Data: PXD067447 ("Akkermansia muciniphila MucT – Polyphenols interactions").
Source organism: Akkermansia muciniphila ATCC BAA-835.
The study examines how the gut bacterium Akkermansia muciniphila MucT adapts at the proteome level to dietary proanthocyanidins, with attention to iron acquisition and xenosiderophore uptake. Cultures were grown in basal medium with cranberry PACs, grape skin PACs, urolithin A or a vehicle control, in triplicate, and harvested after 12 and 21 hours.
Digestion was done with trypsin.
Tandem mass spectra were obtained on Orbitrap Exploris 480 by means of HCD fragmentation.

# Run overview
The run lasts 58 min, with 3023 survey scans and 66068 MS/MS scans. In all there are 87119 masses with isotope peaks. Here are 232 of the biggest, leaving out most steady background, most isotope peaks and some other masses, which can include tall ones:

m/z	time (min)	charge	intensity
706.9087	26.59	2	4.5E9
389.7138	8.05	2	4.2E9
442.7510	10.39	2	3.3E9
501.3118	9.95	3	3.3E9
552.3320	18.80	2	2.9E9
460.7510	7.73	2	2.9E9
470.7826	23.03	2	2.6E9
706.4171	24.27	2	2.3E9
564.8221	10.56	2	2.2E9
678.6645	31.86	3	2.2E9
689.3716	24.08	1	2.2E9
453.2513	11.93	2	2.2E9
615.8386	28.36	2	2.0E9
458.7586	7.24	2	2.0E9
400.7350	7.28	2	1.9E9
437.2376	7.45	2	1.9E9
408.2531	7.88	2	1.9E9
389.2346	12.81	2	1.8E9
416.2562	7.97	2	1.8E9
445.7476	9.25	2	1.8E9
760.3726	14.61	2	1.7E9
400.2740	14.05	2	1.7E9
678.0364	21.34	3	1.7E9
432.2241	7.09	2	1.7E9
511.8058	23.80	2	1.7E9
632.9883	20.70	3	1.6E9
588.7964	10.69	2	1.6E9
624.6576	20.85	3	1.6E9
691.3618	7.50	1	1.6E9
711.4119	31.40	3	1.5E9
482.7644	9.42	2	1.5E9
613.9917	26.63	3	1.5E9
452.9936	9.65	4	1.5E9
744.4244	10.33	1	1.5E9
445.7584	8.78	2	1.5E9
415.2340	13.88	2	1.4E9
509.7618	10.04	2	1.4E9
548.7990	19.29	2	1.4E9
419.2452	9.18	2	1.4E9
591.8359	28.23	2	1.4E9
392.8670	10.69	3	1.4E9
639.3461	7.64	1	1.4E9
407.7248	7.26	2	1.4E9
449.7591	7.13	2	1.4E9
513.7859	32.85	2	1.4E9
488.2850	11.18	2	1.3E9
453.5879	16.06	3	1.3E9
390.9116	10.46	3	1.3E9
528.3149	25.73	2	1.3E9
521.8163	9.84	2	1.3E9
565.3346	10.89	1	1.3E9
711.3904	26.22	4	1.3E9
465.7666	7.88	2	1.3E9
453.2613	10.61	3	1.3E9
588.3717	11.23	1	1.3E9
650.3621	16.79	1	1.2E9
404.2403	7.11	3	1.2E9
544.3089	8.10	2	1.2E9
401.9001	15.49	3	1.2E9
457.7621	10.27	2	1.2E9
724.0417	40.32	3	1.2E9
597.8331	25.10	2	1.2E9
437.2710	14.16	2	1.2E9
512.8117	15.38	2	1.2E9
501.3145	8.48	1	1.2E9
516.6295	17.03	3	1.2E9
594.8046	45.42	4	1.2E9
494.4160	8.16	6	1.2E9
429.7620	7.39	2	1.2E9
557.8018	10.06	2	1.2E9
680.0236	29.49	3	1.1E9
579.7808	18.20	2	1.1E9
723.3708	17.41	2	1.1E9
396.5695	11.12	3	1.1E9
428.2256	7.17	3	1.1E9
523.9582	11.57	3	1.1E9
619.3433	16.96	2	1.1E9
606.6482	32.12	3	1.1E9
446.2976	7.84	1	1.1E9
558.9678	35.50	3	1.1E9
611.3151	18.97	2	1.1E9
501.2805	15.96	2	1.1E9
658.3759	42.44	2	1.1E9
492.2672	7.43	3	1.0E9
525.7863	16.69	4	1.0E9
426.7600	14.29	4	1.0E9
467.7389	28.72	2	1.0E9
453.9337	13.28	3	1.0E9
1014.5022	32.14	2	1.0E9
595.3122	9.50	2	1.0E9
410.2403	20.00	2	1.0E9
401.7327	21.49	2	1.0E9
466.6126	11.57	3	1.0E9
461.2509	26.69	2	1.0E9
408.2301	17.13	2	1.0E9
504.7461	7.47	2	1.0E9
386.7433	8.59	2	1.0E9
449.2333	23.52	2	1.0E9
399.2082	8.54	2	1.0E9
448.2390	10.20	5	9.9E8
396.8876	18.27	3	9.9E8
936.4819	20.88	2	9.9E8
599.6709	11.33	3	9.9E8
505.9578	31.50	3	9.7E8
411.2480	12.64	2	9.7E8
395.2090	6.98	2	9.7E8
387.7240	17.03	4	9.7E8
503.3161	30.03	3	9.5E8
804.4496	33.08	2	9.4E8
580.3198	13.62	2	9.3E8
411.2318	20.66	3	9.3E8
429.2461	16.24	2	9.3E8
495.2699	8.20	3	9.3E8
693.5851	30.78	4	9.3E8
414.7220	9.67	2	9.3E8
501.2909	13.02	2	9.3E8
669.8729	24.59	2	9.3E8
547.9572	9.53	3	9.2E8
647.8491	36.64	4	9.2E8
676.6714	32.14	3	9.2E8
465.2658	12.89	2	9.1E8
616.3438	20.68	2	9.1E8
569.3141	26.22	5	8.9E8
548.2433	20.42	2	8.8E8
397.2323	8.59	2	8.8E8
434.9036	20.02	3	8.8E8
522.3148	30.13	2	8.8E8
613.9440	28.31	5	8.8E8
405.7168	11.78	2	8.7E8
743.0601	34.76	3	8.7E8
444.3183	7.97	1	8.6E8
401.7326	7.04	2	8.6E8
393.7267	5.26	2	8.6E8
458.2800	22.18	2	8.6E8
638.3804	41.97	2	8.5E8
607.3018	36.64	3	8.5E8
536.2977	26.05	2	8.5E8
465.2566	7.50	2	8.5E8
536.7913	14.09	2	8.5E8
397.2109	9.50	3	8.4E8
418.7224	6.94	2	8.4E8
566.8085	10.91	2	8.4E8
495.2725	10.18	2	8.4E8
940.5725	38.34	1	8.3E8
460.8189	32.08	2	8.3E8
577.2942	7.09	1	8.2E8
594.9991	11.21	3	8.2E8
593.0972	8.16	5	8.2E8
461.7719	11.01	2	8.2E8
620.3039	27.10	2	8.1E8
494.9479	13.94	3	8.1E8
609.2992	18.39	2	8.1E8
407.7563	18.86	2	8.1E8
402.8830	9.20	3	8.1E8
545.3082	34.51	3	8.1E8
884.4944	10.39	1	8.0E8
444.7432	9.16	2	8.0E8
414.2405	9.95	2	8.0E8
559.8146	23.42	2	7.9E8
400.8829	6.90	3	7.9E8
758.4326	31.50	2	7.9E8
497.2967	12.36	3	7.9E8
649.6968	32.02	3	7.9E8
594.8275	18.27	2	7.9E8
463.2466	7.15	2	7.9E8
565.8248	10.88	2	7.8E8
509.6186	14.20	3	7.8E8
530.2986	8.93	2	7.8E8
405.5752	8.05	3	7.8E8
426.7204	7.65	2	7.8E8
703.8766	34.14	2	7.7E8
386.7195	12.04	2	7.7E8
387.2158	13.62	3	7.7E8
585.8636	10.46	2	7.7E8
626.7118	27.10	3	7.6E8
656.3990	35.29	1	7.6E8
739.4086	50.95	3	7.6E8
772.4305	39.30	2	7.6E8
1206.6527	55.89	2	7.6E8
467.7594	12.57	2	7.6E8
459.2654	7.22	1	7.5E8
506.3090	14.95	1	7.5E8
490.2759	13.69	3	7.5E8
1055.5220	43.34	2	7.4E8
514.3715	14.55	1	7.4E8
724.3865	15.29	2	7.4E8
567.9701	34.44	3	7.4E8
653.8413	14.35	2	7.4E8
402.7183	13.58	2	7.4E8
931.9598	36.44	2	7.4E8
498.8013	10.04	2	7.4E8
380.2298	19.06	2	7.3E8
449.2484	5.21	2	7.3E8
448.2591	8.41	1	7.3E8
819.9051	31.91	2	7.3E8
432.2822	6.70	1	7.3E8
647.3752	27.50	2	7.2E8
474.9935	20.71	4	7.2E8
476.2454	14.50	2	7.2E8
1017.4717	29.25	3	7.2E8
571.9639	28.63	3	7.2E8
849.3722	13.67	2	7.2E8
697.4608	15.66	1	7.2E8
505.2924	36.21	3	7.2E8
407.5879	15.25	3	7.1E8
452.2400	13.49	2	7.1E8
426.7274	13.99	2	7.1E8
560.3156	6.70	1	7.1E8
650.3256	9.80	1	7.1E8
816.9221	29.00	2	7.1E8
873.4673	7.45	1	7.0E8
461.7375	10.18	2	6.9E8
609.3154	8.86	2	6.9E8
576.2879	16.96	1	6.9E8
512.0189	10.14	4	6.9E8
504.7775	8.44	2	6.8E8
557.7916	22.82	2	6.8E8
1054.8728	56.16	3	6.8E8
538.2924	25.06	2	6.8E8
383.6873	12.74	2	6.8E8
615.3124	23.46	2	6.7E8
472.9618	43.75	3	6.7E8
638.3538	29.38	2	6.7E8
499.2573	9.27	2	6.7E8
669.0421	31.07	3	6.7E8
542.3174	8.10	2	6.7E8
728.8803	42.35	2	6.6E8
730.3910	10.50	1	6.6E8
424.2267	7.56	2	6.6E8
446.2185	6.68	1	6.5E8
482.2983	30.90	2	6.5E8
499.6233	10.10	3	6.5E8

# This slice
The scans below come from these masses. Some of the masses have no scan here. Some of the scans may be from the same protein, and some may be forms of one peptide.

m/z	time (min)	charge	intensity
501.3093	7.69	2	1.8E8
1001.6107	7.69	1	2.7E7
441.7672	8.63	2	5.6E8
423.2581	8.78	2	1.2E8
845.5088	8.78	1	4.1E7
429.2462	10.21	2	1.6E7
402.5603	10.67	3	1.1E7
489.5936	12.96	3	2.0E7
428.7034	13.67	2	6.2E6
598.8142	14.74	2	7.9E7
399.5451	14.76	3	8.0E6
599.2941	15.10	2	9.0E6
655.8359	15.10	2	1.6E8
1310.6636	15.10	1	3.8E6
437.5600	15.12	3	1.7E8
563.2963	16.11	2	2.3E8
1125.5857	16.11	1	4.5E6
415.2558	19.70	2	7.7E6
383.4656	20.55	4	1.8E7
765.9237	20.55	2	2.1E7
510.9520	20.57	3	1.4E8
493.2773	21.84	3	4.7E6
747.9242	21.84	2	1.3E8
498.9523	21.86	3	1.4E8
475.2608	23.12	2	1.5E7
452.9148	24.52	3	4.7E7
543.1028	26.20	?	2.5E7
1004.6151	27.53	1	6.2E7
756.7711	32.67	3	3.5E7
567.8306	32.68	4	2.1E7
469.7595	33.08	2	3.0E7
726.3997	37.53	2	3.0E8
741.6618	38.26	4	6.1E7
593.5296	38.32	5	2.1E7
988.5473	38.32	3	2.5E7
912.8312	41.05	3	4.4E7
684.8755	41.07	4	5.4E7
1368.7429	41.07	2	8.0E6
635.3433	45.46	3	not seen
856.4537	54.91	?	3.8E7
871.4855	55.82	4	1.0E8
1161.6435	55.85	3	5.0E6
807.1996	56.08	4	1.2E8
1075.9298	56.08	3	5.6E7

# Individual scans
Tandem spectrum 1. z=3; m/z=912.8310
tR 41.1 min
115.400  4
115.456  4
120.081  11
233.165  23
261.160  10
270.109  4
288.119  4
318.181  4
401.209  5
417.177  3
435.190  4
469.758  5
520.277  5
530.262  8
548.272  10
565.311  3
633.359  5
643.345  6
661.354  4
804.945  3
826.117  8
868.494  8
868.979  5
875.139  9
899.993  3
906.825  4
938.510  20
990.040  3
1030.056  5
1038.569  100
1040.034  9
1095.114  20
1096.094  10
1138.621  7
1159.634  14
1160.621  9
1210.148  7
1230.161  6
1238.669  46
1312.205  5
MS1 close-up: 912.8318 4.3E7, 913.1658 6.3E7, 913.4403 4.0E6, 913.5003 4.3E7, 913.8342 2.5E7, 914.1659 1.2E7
Rank 1: LFGTEIPNEKRIEASLPYIYGIGR (very strong)
Fragment annotation: 565.311: y_5 | 938.510: y_8 | 469.758: y_8^2 | 1138.621: y_10 | 868.494: y_15^2 | 990.040: y_17^2 | 1038.569: y_18^2 | 1095.114: y_19^2 | 1159.634: y_20^2 | 1210.148: y_21^2 | 1238.669: y_22^2 | 826.117: y_22^3 | 1312.205: y_23^2 | 875.139: y_23^3 | 261.160: b_2 | 318.181: b_3 | 548.272: b_5 | 661.354: b_6 | 643.345: b_11^2 | 899.993: b_16^2 | 1030.056: b_18^2 | 1230.161: y_22-NH3^2 | 530.262: b_5-H2O | 233.165: a_2 | 520.277: a_5 | 633.359: a_6 | 906.825: parent-H2O^3 | 270.109: internal GTE-H2O | 288.119: internal GTE | 435.190: internal FGTE | 120.081: F immonium

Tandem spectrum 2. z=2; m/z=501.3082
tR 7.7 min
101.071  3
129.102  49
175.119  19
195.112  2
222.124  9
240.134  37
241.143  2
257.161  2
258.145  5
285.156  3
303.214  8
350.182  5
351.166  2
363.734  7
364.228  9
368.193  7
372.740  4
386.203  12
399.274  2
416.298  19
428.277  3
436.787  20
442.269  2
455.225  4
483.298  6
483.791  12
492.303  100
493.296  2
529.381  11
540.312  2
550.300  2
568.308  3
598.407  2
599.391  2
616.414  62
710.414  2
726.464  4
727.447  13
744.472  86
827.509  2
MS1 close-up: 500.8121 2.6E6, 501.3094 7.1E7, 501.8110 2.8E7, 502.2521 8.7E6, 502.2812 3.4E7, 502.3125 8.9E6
Rank 1: EKQSILKR (very strong)
Fragment annotation: 175.119: y_1 | 303.214: y_2 | 416.298: y_3 | 529.381: y_4 | 616.414: y_5 | 744.472: y_6 | 372.740: y_6^2 | 436.787: y_7^2 | 258.145: b_2 | 386.203: b_3 | 399.274: y_3-NH3 | 598.407: y_5-H2O | 599.391: y_5-NH3 | 726.464: y_6-H2O | 727.447: y_6-NH3 | 363.734: y_6-H2O^2 | 364.228: y_6-NH3^2 | 428.277: y_7-NH3^2 | 240.134: b_2-H2O | 368.193: b_3-H2O | 455.225: b_4-H2O | 568.308: b_5-H2O | 492.303: parent-H2O^2 | 257.161: internal KQ | 442.269: internal QSIL | 101.071: Q immonium

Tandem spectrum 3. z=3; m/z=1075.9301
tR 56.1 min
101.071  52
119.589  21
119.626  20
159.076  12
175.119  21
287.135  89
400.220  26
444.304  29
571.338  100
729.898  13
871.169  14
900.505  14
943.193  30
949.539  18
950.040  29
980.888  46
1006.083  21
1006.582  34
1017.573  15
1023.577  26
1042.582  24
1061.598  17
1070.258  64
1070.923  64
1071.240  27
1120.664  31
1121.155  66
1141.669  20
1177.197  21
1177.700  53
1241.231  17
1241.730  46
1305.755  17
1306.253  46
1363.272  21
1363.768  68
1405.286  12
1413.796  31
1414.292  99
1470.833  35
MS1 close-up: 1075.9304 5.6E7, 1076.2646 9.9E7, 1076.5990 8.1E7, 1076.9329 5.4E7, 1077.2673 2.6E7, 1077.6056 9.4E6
Rank 1: TGQLTDEQLTKIVQVITTDGILIEGDLRR (very strong)
Fragment annotation: 175.119: y_1 | 444.304: y_3 | 1141.669: y_10 | 571.338: y_10^2 | 729.898: y_13^2 | 949.539: y_17^2 | 1006.083: y_18^2 | 1120.664: y_20^2 | 1177.197: y_21^2 | 1241.231: y_22^2 | 1305.755: y_23^2 | 1363.272: y_24^2 | 1413.796: y_25^2 | 159.076: b_2 | 287.135: b_3 | 400.220: b_4 | 1070.258: parent-NH3^3 | 101.071: Q immonium | 950.040: y_17^2 13C | 1006.582: y_18^2 13C | 1177.700: y_21^2 13C | 1241.730: y_22^2 13C | 1306.253: y_23^2 13C | 1414.292: y_25^2 13C

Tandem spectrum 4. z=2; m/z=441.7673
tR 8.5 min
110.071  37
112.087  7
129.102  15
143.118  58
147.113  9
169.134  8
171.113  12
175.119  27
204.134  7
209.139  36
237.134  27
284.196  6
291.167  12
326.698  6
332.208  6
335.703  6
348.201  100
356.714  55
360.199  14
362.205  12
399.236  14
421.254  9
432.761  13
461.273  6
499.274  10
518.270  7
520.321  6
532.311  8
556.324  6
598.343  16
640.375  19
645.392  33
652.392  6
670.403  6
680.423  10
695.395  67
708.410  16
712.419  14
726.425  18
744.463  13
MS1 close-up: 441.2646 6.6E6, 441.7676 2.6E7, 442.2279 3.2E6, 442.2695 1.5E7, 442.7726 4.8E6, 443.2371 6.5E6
Rank 1: GLPVRGQR (weak); alternatively HVIAVASGK via the M+1 peak (very weak)
Fragment annotation (first sequence): 175.119: y_1 | 360.199: y_3 | 712.419: y_6 | 356.714: y_6^2 | 171.113: b_2 | 708.410: b_7 | 499.274: y_4-NH3 | 598.343: y_5-NH3 | 695.395: y_6-NH3 | 348.201: y_6-NH3^2 | 143.118: a_2 | 680.423: a_7 | 432.761: parent-H2O^2 | 112.087: R-NH3 immonium

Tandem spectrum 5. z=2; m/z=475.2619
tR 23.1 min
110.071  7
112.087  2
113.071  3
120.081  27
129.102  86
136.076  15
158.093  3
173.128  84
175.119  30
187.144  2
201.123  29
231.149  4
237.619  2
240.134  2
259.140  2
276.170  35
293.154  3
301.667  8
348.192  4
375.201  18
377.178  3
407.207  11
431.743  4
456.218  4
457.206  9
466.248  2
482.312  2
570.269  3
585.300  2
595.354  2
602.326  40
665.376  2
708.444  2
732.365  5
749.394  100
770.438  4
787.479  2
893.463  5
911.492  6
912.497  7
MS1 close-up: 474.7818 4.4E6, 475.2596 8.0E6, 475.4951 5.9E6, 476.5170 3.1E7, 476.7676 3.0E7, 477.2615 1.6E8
Rank 1: no peptide assigned

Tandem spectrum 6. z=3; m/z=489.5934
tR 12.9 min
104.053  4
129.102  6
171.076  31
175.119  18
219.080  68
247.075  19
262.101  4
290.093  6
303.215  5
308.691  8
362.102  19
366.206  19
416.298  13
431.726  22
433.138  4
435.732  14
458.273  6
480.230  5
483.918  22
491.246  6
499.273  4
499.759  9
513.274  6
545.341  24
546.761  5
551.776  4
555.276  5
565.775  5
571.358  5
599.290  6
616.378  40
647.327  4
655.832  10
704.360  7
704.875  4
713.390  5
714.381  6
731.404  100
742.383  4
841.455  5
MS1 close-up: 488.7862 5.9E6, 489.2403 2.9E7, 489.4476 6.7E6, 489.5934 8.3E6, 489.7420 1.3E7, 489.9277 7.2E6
Rank 1: RLTSINCYRGQR (strong)
Fragment annotation: 175.119: y_1 | 599.290: y_10^2 | 655.832: y_11^2 | 458.273: b_4 | 571.358: b_5 | 499.273: y_4-NH3 | 647.327: y_11-NH3^2 | 483.918: parent-NH3^3

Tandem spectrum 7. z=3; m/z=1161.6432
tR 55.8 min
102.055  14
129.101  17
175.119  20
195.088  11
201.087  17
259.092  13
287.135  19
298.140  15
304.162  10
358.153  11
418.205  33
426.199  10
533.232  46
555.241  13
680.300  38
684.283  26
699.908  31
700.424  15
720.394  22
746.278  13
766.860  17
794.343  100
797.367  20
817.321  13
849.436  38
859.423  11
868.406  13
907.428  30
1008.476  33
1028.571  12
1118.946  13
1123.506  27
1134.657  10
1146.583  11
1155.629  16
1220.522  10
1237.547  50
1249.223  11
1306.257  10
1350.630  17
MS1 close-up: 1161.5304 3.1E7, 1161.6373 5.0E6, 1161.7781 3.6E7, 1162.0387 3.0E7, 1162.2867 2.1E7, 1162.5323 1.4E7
Compared with scan 3, this peptide measures about 257.14 Da heavier. Shared peaks include that scan's b_3. Shifted by that mass, divided by the ion's charge: that scan's y_10^2 to 699.908 (y_12^2 here), y_18^2 to 1134.657 (y_20^2 here), y_20^2 to 1249.223 (y_22^2 here).
Rank 1: TGQLTDEQLTKIVQVITTDGILIEGDLRREK (weak)
Fragment annotation: 699.908: y_12^2 | 1028.571: y_18^2 | 1134.657: y_20^2 | 1249.223: y_22^2 | 287.135: b_3 | 129.101: y_1-H2O | 1155.629: parent-H2O^3 | 102.055: E immonium

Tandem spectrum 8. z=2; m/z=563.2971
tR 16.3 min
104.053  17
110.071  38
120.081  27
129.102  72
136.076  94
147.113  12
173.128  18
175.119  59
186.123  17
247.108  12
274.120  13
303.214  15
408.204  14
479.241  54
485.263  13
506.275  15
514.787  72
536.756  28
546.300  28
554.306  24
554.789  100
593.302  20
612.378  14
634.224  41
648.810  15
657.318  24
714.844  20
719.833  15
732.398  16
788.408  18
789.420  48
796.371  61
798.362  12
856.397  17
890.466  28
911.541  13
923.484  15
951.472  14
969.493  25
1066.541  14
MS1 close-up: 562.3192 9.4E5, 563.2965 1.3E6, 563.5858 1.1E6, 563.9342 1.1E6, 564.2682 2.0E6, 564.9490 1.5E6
Rank 1: RLTSINCYR (very strong)
Fragment annotation: 175.119: y_1 | 856.397: y_7 | 788.408: b_7 | 951.472: b_8 | 136.076: Y immonium

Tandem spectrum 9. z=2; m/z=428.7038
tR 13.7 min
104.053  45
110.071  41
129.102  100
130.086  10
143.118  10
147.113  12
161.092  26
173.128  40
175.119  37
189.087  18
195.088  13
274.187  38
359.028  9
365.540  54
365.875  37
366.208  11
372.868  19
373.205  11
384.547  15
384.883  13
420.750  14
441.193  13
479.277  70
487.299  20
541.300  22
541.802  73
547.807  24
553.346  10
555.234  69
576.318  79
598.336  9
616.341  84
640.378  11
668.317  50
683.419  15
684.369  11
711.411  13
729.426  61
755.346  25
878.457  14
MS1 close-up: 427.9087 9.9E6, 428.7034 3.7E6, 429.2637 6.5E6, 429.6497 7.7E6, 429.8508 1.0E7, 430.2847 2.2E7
Rank 1: TSINCYR (very strong)
Fragment annotation: 175.119: y_1 | 441.193: y_3 | 555.234: y_4 | 668.317: y_5 | 755.346: y_6 | 189.087: b_2 | 161.092: a_2

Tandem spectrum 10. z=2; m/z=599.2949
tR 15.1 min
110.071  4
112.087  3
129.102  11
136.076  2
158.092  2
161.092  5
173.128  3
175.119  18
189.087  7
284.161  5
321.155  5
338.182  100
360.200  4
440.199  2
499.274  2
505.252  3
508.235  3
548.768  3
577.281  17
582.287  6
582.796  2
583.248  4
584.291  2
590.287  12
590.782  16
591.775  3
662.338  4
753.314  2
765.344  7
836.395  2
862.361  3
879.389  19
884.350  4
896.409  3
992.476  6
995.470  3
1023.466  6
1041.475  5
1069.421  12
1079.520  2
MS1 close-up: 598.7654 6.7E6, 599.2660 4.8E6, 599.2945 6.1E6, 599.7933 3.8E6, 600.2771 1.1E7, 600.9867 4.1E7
Compared with scan 9, this peptide measures about 341.18 Da heavier. Shared peaks include that scan's b_2 and y_1. Shifted by that mass: scan 9's y_4 to 896.409 (y_7 here).
Rank 1: TSINCYRGQR (very strong)
Fragment annotation: 175.119: y_1 | 360.200: y_3 | 896.409: y_7 | 505.252: y_8^2 | 548.768: y_9^2 | 189.087: b_2 | 1023.466: b_9 | 158.092: y_1-NH3 | 499.274: y_4-NH3 | 662.338: y_5-NH3 | 765.344: y_6-NH3 | 879.389: y_7-NH3 | 440.199: y_7-NH3^2 | 992.476: y_8-NH3 | 284.161: b_3-H2O | 161.092: a_2 | 995.470: a_9 | 590.287: parent-H2O^2 | 590.782: parent-NH3^2 | 112.087: R-NH3 immonium | 136.076: Y immonium

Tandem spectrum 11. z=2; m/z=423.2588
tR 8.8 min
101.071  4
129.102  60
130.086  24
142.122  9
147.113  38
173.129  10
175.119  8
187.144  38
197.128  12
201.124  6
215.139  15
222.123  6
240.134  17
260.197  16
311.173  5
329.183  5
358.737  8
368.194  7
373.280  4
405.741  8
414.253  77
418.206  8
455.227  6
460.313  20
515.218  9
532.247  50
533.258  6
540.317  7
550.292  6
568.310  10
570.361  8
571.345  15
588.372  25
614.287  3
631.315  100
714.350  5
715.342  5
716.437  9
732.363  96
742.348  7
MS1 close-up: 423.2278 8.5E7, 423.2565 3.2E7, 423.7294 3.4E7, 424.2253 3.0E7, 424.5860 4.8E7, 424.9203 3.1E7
Relative to scan 2, the neutral mass is about 156.10 Da lighter. Moved by the same mass: that scan's y_2 to 147.113 (y_1 here), y_3 to 260.197 (y_2 here), y_4 to 373.280 (y_3 here), y_5 to 460.313 (y_4 here), y_6 to 588.372 (y_5 here).
Rank 1: EKQSILK (very strong)
Fragment annotation: 147.113: y_1 | 260.197: y_2 | 373.280: y_3 | 460.313: y_4 | 588.372: y_5 | 358.737: y_6^2 | 129.102: y_1-H2O | 130.086: y_1-NH3 | 570.361: y_5-H2O | 571.345: y_5-NH3 | 240.134: b_2-H2O | 368.194: b_3-H2O | 455.227: b_4-H2O | 568.310: b_5-H2O | 414.253: parent-H2O^2 | 311.173: internal QSI-H2O | 329.183: internal QSI | 101.071: Q immonium
Further peaks fit a co-eluting peptide: ITVNNER/2 at m/z 423.23, with 175.119: y_1 | 215.139: b_2 | 418.206: y_3 | 532.247: y_4 | 631.315: y_5 | 732.363: y_6

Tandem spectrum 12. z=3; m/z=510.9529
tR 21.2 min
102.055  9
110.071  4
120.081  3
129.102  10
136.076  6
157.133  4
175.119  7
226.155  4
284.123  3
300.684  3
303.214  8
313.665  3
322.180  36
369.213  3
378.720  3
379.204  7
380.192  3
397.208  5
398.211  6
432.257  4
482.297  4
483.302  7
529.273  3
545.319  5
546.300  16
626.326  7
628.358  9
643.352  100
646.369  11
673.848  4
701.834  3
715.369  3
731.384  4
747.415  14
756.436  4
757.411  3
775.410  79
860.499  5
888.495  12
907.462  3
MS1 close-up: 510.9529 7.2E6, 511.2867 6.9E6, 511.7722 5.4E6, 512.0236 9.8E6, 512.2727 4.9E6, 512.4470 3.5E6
Rank 1: ARLFGTEIPNEKR (very strong)
Fragment annotation: 175.119: y_1 | 303.214: y_2 | 432.257: y_3 | 546.300: y_4 | 643.352: y_5 | 322.180: y_5^2 | 756.436: y_6 | 378.720: y_6^2 | 545.319: b_5 | 646.369: b_6 | 775.410: b_7 | 888.495: b_8 | 529.273: y_4-NH3 | 626.326: y_5-NH3 | 313.665: y_5-NH3^2 | 628.358: b_6-H2O | 379.204: b_7-H2O^2 | 747.415: a_7 | 860.499: a_8 | 102.055: E immonium | 120.081: F immonium

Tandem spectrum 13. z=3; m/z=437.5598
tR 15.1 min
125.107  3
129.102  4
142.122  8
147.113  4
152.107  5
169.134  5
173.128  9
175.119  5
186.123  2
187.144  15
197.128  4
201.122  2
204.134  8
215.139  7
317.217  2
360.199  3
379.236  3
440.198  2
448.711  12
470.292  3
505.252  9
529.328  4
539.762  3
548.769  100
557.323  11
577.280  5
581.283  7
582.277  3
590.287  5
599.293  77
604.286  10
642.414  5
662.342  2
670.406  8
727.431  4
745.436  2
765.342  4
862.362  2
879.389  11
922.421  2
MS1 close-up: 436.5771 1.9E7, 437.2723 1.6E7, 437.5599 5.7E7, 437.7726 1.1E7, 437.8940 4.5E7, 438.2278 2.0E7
Against scan 10, the neutral mass is about 113.08 Da heavier. The two peak together, so the shorter may have broken off the longer in the ion source. The peaks in common include that scan's y_1, y_3, y_8^2 and y_9^2.
Rank 1: LTSINCYRGQR (very strong)
Fragment annotation: 175.119: y_1 | 360.199: y_3 | 448.711: y_7^2 | 505.252: y_8^2 | 548.769: y_9^2 | 599.293: y_10^2 | 215.139: b_2 | 662.342: y_5-NH3 | 765.342: y_6-NH3 | 879.389: y_7-NH3 | 440.198: y_7-NH3^2 | 539.762: y_9-H2O^2 | 590.287: y_10-H2O^2 | 197.128: b_2-H2O | 187.144: a_2 | 173.128: internal SI-CO | 201.122: internal SI

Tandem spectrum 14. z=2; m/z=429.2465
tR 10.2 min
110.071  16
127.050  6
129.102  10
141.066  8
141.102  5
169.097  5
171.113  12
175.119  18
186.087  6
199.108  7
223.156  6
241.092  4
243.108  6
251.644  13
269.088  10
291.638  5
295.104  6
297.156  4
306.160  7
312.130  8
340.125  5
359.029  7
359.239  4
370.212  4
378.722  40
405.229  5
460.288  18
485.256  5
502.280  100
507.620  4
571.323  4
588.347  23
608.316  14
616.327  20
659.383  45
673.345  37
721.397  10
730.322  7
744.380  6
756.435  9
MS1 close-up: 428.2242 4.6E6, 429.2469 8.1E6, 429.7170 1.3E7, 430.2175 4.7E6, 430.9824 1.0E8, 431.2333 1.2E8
Rank 1: TPAQTALR (very strong)
Fragment annotation: 175.119: y_1 | 359.239: y_3 | 460.288: y_4 | 588.347: y_5 | 659.383: y_6 | 756.435: y_7 | 378.722: y_7^2 | 199.108: b_2 | 571.323: y_5-NH3 | 370.212: y_7-NH3^2 | 171.113: a_2 | 297.156: internal PAQ
Further peaks fit a co-eluting peptide: GGAGNPVMR/2 at m/z 429.72, with 186.087: b_3 | 243.108: b_4 | 306.160: y_2 | 405.229: y_3 | 502.280: y_4 | 616.327: y_5 | 673.345: y_6 | 744.380: y_7

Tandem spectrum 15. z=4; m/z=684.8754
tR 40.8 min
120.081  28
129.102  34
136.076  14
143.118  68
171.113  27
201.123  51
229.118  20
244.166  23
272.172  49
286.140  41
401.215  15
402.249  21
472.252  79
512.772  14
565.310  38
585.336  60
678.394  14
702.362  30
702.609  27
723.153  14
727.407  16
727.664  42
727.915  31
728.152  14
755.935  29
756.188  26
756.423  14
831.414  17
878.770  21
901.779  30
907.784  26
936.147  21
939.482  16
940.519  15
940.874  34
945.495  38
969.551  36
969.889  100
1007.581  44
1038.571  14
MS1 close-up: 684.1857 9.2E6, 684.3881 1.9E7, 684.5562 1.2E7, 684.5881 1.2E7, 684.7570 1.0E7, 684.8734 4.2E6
Rank 1: LFGTEIPNEKRIEASLPYIYGIGR (weak)
Fragment annotation: 402.249: y_4 | 565.310: y_5 | 678.394: y_6 | 1038.571: y_18^2 | 401.215: b_4-H2O | 120.081: F immonium | 136.076: Y immonium

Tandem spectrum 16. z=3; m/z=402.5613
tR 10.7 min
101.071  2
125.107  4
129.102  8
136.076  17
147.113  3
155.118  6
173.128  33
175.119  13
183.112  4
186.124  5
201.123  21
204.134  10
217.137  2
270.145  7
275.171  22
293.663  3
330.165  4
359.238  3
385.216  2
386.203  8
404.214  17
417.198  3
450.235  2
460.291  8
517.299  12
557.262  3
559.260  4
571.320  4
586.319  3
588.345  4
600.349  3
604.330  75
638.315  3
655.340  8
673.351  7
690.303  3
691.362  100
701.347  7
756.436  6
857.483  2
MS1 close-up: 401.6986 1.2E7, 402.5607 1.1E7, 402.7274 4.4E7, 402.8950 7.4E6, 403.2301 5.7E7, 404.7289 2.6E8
Against scan 14, the neutral mass is about 348.18 Da heavier. Shared peaks include scan 14's y_1, y_3, y_4, y_5 and y_7.
Rank 1: YGKTPAQTALR (strong)
Fragment annotation: 175.119: y_1 | 359.238: y_3 | 460.291: y_4 | 588.345: y_5 | 756.436: y_7 | 857.483: y_8 | 450.235: b_4 | 571.320: y_5-NH3 | 101.071: Q immonium | 136.076: Y immonium

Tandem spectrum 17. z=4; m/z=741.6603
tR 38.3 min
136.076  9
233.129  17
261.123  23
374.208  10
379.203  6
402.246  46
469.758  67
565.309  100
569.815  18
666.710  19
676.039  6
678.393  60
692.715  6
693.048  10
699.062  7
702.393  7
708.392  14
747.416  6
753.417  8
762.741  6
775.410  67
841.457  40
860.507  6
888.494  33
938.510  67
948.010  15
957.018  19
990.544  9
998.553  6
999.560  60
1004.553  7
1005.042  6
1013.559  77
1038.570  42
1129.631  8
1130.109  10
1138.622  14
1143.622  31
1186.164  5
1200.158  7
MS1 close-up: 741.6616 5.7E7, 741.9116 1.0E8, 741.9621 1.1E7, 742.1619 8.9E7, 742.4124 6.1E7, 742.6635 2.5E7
Relative to scan 1, this peptide measures about 227.14 Da heavier. The peaks in common include scan 1's y_5, y_8, y_8^2, y_10 and y_18^2. Moved by the same mass, divided by the ion's charge: that scan's b_5 to 775.410 (b_7 here), b_6 to 888.494 (b_8 here), b_16^2 to 1013.559 (b_18^2 here), b_18^2 to 1143.622 (b_20^2 here).
Rank 1: ARLFGTEIPNEKRIEASLPYIYGIGR (strong)
Fragment annotation: 402.246: y_4 | 565.309: y_5 | 678.393: y_6 | 841.457: y_7 | 938.510: y_8 | 469.758: y_8^2 | 1138.622: y_10 | 569.815: y_10^2 | 1038.570: y_18^2 | 692.715: y_18^3 | 775.410: b_7 | 888.494: b_8 | 957.018: b_17^2 | 1013.559: b_18^2 | 676.039: b_18^3 | 708.392: b_19^3 | 1143.622: b_20^2 | 762.741: b_20^3 | 1200.158: b_21^2 | 379.203: b_7-H2O^2 | 948.010: b_17-H2O^2 | 1004.553: b_18-H2O^2 | 1005.042: b_18-NH3^2 | 747.416: a_7 | 233.129: internal PY-CO | 261.123: internal PY | 374.208: internal LPY | 136.076: Y immonium | 693.048: y_18^3 13C

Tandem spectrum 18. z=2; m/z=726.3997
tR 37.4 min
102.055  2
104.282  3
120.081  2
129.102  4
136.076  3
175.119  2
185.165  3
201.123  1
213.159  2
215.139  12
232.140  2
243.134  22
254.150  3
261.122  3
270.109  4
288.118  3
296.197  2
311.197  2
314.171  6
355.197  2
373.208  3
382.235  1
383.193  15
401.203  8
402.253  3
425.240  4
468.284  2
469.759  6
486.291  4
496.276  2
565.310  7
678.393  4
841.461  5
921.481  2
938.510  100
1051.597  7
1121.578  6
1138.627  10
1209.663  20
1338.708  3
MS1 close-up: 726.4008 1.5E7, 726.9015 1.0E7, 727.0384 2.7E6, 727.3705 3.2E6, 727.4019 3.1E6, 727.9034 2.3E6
Compared with scan 1, the neutral mass is about 1284.69 Da lighter. Recurring here: that scan's y_5, y_8, y_8^2 and y_10.
Rank 1: IEASLPYIYGIGR (very strong)
Fragment annotation: 175.119: y_1 | 232.140: y_2 | 565.310: y_5 | 678.393: y_6 | 841.461: y_7 | 938.510: y_8 | 469.759: y_8^2 | 1051.597: y_9 | 1138.627: y_10 | 1209.663: y_11 | 1338.708: y_12 | 243.134: b_2 | 314.171: b_3 | 401.203: b_4 | 921.481: y_8-NH3 | 383.193: b_4-H2O | 496.276: b_5-H2O | 215.139: a_2 | 373.208: a_4 | 201.123: internal SL | 261.122: internal PY | 270.109: internal EAS-H2O | 288.118: internal EAS | 102.055: E immonium | 136.076: Y immonium

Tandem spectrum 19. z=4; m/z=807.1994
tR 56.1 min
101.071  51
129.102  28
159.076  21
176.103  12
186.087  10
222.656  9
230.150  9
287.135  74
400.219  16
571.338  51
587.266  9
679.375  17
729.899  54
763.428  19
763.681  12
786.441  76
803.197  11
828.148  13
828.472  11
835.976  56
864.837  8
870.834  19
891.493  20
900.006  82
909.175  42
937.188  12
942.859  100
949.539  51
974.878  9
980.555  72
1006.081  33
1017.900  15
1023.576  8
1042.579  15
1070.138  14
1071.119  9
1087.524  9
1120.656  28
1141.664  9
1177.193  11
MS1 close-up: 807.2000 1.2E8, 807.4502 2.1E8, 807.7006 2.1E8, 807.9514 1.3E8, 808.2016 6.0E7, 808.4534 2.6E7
The same neutral mass as scan 3, in a different charge state and at about the same time. Recurring here: that scan's b_4, y_10, y_10^2, y_13^2, y_17^2, y_18^2, y_20^2 and y_21^2.
Rank 1: TGQLTDEQLTKIVQVITTDGILIEGDLRR (very strong)
Fragment annotation: 222.656: y_3^2 | 1141.664: y_10 | 571.338: y_10^2 | 679.375: y_12^2 | 729.899: y_13^2 | 786.441: y_14^2 | 835.976: y_15^2 | 900.006: y_16^2 | 949.539: y_17^2 | 1006.081: y_18^2 | 1070.138: y_19^2 | 1120.656: y_20^2 | 1177.193: y_21^2 | 870.834: y_23^3 | 909.175: y_24^3 | 942.859: y_25^3 | 980.555: y_26^3 | 159.076: b_2 | 287.135: b_3 | 400.219: b_4 | 1087.524: b_10 | 1017.900: b_28^3 | 891.493: y_16-NH3^2 | 186.087: internal GQ | 230.150: internal TK | 101.071: Q immonium

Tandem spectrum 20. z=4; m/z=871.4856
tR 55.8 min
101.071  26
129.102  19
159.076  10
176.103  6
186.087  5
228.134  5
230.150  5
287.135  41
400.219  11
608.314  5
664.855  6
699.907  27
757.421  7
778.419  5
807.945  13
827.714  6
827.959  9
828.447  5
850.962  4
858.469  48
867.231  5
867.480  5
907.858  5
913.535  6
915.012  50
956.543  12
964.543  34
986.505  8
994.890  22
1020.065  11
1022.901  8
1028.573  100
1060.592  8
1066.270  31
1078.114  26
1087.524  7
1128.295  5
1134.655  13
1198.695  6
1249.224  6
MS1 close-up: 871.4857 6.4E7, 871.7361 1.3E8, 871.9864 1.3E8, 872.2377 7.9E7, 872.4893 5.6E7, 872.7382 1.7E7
Against scan 19, the neutral mass is about 257.14 Da heavier. Shared peaks include scan 19's b_2, b_3, b_4 and b_10. Moved by the same mass, divided by the ion's charge: that scan's y_10^2 to 699.907 (y_12^2 here), y_12^2 to 807.945 (y_14^2 here), y_13^2 to 858.469 (y_15^2 here), y_14^2 to 915.012 (y_16^2 here), y_15^2 to 964.543 (y_17^2 here).
Rank 1: TGQLTDEQLTKIVQVITTDGILIEGDLRREK (very strong)
Fragment annotation: 699.907: y_12^2 | 757.421: y_13^2 | 807.945: y_14^2 | 858.469: y_15^2 | 915.012: y_16^2 | 964.543: y_17^2 | 1028.573: y_18^2 | 1078.114: y_19^2 | 1134.655: y_20^2 | 1198.695: y_21^2 | 1249.224: y_22^2 | 913.535: y_24^3 | 956.543: y_25^3 | 994.890: y_26^3 | 1066.270: y_28^3 | 159.076: b_2 | 287.135: b_3 | 400.219: b_4 | 1087.524: b_10 | 608.314: b_11^2 | 664.855: b_12^2 | 778.419: b_14^2 | 827.959: b_15^2 | 129.102: y_1-H2O | 1020.065: y_18-NH3^2 | 867.231: parent-NH3^4 | 186.087: internal GQ | 228.134: internal VQ | 230.150: internal TK | 101.071: Q immonium | 867.480: parent-NH3^4 13C

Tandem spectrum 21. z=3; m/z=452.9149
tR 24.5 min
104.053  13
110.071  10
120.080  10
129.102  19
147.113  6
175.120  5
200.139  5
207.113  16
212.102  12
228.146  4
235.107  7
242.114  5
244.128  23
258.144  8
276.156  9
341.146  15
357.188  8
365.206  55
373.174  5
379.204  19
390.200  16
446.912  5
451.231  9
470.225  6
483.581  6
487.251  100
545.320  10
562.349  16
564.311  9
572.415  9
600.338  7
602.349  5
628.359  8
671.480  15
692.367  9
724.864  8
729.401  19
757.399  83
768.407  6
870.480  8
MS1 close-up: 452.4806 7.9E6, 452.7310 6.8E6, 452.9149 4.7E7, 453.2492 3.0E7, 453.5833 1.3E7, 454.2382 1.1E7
Rank 1: ARLFGT(-18.01)EIPNEK (moderate); alternatively ARLFGTE(-18.01)IPNEK (very weak)
Fragment annotation (first sequence): 147.113: y_1 | 276.156: y_2 | 390.200: y_3 | 487.251: y_4 | 244.128: y_4^2 | 600.338: y_5 | 228.146: b_2 | 545.320: b_5 | 628.359: b_6 | 757.399: b_7 | 379.204: b_7^2 | 870.480: b_8 | 129.102: y_1-H2O | 258.144: y_2-H2O | 373.174: y_3-NH3 | 470.225: y_4-NH3 | 729.401: a_7 | 446.912: parent-H2O^3 | 212.102: internal PN | 341.146: internal PNE | 120.080: F immonium

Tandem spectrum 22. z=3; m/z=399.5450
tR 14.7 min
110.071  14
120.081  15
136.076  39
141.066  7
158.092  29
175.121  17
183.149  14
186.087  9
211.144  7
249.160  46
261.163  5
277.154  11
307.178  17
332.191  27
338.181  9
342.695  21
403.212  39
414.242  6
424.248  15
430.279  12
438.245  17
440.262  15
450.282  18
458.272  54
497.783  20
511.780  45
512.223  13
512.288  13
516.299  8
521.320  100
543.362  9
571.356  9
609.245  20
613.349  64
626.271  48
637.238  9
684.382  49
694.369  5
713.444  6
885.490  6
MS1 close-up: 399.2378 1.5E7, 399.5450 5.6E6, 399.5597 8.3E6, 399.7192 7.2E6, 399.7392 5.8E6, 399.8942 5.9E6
Relative to scan 6, the neutral mass is about 270.15 Da lighter. Shared peaks include that scan's b_4, b_5 and y_1.
Rank 1: RLTSINC(+71.04)YR (strong)
Fragment annotation: 175.121: y_1 | 338.181: y_2 | 512.223: y_3 | 626.271: y_4 | 458.272: b_4 | 571.356: b_5 | 158.092: y_1-NH3 | 609.245: y_4-NH3 | 440.262: b_4-H2O | 430.279: a_4 | 543.362: a_5 | 136.076: Y immonium

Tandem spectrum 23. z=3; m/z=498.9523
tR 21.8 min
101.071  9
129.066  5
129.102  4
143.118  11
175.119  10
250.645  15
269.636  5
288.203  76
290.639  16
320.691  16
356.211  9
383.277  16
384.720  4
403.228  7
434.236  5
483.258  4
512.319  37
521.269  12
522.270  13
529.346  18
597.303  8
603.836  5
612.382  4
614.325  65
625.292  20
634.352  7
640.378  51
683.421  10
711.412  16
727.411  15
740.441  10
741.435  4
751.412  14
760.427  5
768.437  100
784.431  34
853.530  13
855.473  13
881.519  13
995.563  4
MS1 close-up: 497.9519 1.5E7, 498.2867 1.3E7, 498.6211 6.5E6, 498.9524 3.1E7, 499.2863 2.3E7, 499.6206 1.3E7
Rank 1: RILEQAGINPDIR (very strong)
Fragment annotation: 175.119: y_1 | 288.203: y_2 | 403.228: y_3 | 250.645: y_4^2 | 614.325: y_5 | 727.411: y_6 | 784.431: y_7 | 855.473: y_8 | 383.277: b_3 | 512.319: b_4 | 640.378: b_5 | 320.691: b_5^2 | 711.412: b_6 | 356.211: b_6^2 | 768.437: b_7 | 384.720: b_7^2 | 881.519: b_8 | 995.563: b_9 | 483.258: y_4-NH3 | 597.303: y_5-NH3 | 751.412: b_7-NH3 | 612.382: a_5 | 683.421: a_6 | 740.441: a_7 | 853.530: a_8 | 129.066: internal AG | 101.071: Q immonium

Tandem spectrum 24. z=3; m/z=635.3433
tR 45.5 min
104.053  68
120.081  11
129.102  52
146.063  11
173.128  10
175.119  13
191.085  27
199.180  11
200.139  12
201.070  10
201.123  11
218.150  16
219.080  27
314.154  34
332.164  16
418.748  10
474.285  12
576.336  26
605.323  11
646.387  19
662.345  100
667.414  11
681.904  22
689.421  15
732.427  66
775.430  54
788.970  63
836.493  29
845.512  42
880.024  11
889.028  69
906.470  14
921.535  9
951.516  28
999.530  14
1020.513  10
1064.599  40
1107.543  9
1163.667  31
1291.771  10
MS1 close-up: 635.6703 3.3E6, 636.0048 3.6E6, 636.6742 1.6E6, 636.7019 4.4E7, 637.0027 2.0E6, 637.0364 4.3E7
Rank 1: no reliable match

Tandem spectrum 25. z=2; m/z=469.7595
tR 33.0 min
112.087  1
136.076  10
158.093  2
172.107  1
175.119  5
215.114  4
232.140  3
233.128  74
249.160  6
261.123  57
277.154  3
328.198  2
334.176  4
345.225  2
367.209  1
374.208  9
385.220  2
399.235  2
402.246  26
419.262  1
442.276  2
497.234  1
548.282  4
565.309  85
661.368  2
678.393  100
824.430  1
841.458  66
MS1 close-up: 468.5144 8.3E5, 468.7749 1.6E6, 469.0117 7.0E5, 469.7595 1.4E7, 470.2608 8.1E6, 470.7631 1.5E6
Relative to scan 18, this peptide measures about 513.28 Da lighter. The peaks in common include scan 18's y_1, y_2, y_5, y_6 and y_7.
Rank 1: PYIYGIGR (very strong)
Fragment annotation: 175.119: y_1 | 232.140: y_2 | 345.225: y_3 | 402.246: y_4 | 565.309: y_5 | 678.393: y_6 | 841.458: y_7 | 261.123: b_2 | 374.208: b_3 | 158.093: y_1-NH3 | 215.114: y_2-NH3 | 328.198: y_3-NH3 | 385.220: y_4-NH3 | 548.282: y_5-NH3 | 661.368: y_6-NH3 | 824.430: y_7-NH3 | 233.128: a_2 | 249.160: internal YI-CO | 277.154: internal YI | 334.176: internal IYG | 112.087: R-NH3 immonium | 136.076: Y immonium

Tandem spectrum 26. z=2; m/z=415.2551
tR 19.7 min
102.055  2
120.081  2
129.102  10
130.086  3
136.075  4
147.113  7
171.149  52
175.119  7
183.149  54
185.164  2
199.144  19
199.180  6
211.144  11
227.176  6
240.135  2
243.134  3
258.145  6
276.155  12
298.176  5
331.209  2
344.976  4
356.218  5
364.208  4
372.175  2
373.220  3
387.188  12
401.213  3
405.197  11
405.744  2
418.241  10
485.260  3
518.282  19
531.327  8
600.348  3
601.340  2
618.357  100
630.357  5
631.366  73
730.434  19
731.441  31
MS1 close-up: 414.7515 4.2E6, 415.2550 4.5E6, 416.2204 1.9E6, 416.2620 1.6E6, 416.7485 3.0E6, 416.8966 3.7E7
Rank 1: no reliable match

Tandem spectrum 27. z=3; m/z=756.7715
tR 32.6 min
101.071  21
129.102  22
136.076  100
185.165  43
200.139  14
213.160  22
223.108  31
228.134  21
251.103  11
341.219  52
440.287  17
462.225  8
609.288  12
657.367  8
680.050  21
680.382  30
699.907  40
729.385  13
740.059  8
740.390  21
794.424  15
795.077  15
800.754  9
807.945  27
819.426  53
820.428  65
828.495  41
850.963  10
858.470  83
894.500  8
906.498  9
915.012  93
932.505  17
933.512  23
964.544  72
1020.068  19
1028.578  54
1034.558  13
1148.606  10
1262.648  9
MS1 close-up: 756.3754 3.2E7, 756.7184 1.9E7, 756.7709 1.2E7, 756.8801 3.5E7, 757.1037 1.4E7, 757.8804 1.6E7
Compared with scan 20, the neutral mass is about 1214.62 Da lighter. Shared peaks include that scan's y_12^2, y_14^2, y_15^2, y_16^2, y_17^2 and y_18^2.
Rank 1: IVQVITTDGILIEGDLRREK (strong)
Fragment annotation: 699.907: y_12^2 | 807.945: y_14^2 | 858.470: y_15^2 | 915.012: y_16^2 | 964.544: y_17^2 | 1028.578: y_18^2 | 213.160: b_2 | 341.219: b_3 | 440.287: b_4 | 129.102: y_1-H2O | 906.498: y_16-NH3^2 | 1020.068: y_18-NH3^2 | 185.165: a_2 | 200.139: internal VQ-CO | 228.134: internal VQ | 101.071: Q immonium

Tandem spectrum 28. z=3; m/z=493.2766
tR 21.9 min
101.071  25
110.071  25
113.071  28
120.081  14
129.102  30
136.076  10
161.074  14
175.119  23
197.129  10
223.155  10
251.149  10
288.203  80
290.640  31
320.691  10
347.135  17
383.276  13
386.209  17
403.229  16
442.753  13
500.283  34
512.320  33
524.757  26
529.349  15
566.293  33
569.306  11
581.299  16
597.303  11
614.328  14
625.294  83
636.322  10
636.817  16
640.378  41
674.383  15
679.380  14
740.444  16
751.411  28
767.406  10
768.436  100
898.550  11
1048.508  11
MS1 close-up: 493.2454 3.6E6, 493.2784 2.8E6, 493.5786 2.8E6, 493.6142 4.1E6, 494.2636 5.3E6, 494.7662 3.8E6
Rank 1: RILEQAGIN(-17.03)PDIR (weak)
Fragment annotation: 175.119: y_1 | 288.203: y_2 | 403.229: y_3 | 500.283: y_4 | 597.303: y_5 | 767.406: y_7 | 383.276: b_3 | 512.320: b_4 | 640.378: b_5 | 320.691: b_5^2 | 768.436: b_7 | 290.640: y_5-NH3^2 | 751.411: b_7-NH3 | 740.444: a_7 | 101.071: Q immonium

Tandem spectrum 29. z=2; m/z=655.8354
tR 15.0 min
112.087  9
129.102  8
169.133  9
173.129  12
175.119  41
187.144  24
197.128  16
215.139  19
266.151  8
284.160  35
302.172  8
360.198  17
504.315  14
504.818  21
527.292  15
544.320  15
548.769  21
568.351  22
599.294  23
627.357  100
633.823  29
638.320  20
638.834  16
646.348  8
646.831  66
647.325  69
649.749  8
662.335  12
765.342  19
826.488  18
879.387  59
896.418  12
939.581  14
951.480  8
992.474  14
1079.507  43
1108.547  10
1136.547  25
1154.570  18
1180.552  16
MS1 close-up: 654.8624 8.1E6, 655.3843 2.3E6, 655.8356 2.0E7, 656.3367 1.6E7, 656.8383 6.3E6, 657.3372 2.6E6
Same neutral mass as scan 13, at another charge and at about the same time. Recurring here: that scan's b_2, y_1, y_3, y_9^2 and y_10^2.
Rank 1: LTSINCYRGQR (very strong)
Fragment annotation: 175.119: y_1 | 360.198: y_3 | 896.418: y_7 | 548.769: y_9^2 | 599.294: y_10^2 | 215.139: b_2 | 302.172: b_3 | 951.480: b_8 | 1136.547: b_10 | 662.335: y_5-NH3 | 765.342: y_6-NH3 | 879.387: y_7-NH3 | 992.474: y_8-NH3 | 1079.507: y_9-NH3 | 1180.552: y_10-NH3 | 197.128: b_2-H2O | 284.160: b_3-H2O | 187.144: a_2 | 646.831: parent-H2O^2 | 647.325: parent-NH3^2 | 112.087: R-NH3 immonium

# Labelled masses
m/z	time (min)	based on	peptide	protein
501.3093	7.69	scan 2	EKQSILKR	rpsM
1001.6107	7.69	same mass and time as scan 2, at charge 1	EKQSILKR	rpsM
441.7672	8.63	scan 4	GLPVRGQR (uncertain)	rpsM, if the peptide is right
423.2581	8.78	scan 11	EKQSILK	rpsM
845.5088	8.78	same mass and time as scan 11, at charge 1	EKQSILK	rpsM
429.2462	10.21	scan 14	TPAQTALR	2,5-didehydrogluconate reductase (B2UN07)
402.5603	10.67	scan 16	YGKTPAQTALR	2,5-didehydrogluconate reductase (B2UN07)
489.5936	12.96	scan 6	RLTSINCYRGQR	rpsM
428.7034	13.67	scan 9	TSINCYR	rpsM
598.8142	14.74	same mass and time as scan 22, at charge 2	RLTSINC(+71.04)YR	rpsM
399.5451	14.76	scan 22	RLTSINC(+71.04)YR	rpsM
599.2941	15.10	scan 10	TSINCYRGQR	rpsM
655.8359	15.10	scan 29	LTSINCYRGQR	rpsM
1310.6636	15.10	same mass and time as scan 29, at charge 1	LTSINCYRGQR	rpsM
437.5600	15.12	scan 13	LTSINCYRGQR	rpsM
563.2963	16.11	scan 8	RLTSINCYR	rpsM
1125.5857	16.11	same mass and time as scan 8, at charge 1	RLTSINCYR	rpsM
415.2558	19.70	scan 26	unlabelled	-
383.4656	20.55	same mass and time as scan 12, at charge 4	ARLFGTEIPNEKR	rpsM
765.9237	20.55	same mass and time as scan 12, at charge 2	ARLFGTEIPNEKR	rpsM
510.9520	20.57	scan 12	ARLFGTEIPNEKR	rpsM
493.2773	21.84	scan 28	RILEQAGIN(-17.03)PDIR (only a guess)	rpsM, if the peptide is right
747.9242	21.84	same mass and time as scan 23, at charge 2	RILEQAGINPDIR	rpsM
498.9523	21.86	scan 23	RILEQAGINPDIR	rpsM
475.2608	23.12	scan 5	unlabelled	-
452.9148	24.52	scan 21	ARLFGT(-18.01)EIPNEK (site uncertain)	rpsM
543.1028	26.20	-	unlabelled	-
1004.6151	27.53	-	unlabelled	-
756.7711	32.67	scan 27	IVQVITTDGILIEGDLRREK	rpsM
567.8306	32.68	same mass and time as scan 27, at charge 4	IVQVITTDGILIEGDLRREK	rpsM
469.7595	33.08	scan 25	PYIYGIGR	rpsM
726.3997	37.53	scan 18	IEASLPYIYGIGR	rpsM
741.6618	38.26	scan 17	ARLFGTEIPNEKRIEASLPYIYGIGR	rpsM
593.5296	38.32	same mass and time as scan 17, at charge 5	ARLFGTEIPNEKRIEASLPYIYGIGR	rpsM
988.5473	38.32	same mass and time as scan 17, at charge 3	ARLFGTEIPNEKRIEASLPYIYGIGR	rpsM
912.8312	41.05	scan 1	LFGTEIPNEKRIEASLPYIYGIGR	rpsM
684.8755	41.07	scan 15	LFGTEIPNEKRIEASLPYIYGIGR (uncertain)	rpsM, if the peptide is right
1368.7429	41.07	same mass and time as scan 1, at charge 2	LFGTEIPNEKRIEASLPYIYGIGR	rpsM
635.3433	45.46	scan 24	unlabelled	-
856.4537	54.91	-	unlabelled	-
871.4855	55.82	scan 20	TGQLTDEQLTKIVQVITTDGILIEGDLRREK	rpsM
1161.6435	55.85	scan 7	TGQLTDEQLTKIVQVITTDGILIEGDLRREK (uncertain)	rpsM, if the peptide is right
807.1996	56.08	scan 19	TGQLTDEQLTKIVQVITTDGILIEGDLRR	rpsM
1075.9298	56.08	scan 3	TGQLTDEQLTKIVQVITTDGILIEGDLRR	rpsM

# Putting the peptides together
- Scans 1, 2, 3, 6, 8, 9, 10, 11, 12, 13, 17, 18, 19, 20, 21, 22, 23, 25, 27 and 29: 17 peptides of Small ribosomal subunit protein uS13 (rpsM, B2UNG5). These scans cover residues 2-27 and 32-92 of its 125 residues. Scans 4, 7, 15 and 28 may belong here too.
- Scans 14 and 16: 2 peptides of 2,5-didehydrogluconate reductase (Amuc_1800, B2UN07). These scans cover residues 206-216 of its 282 residues.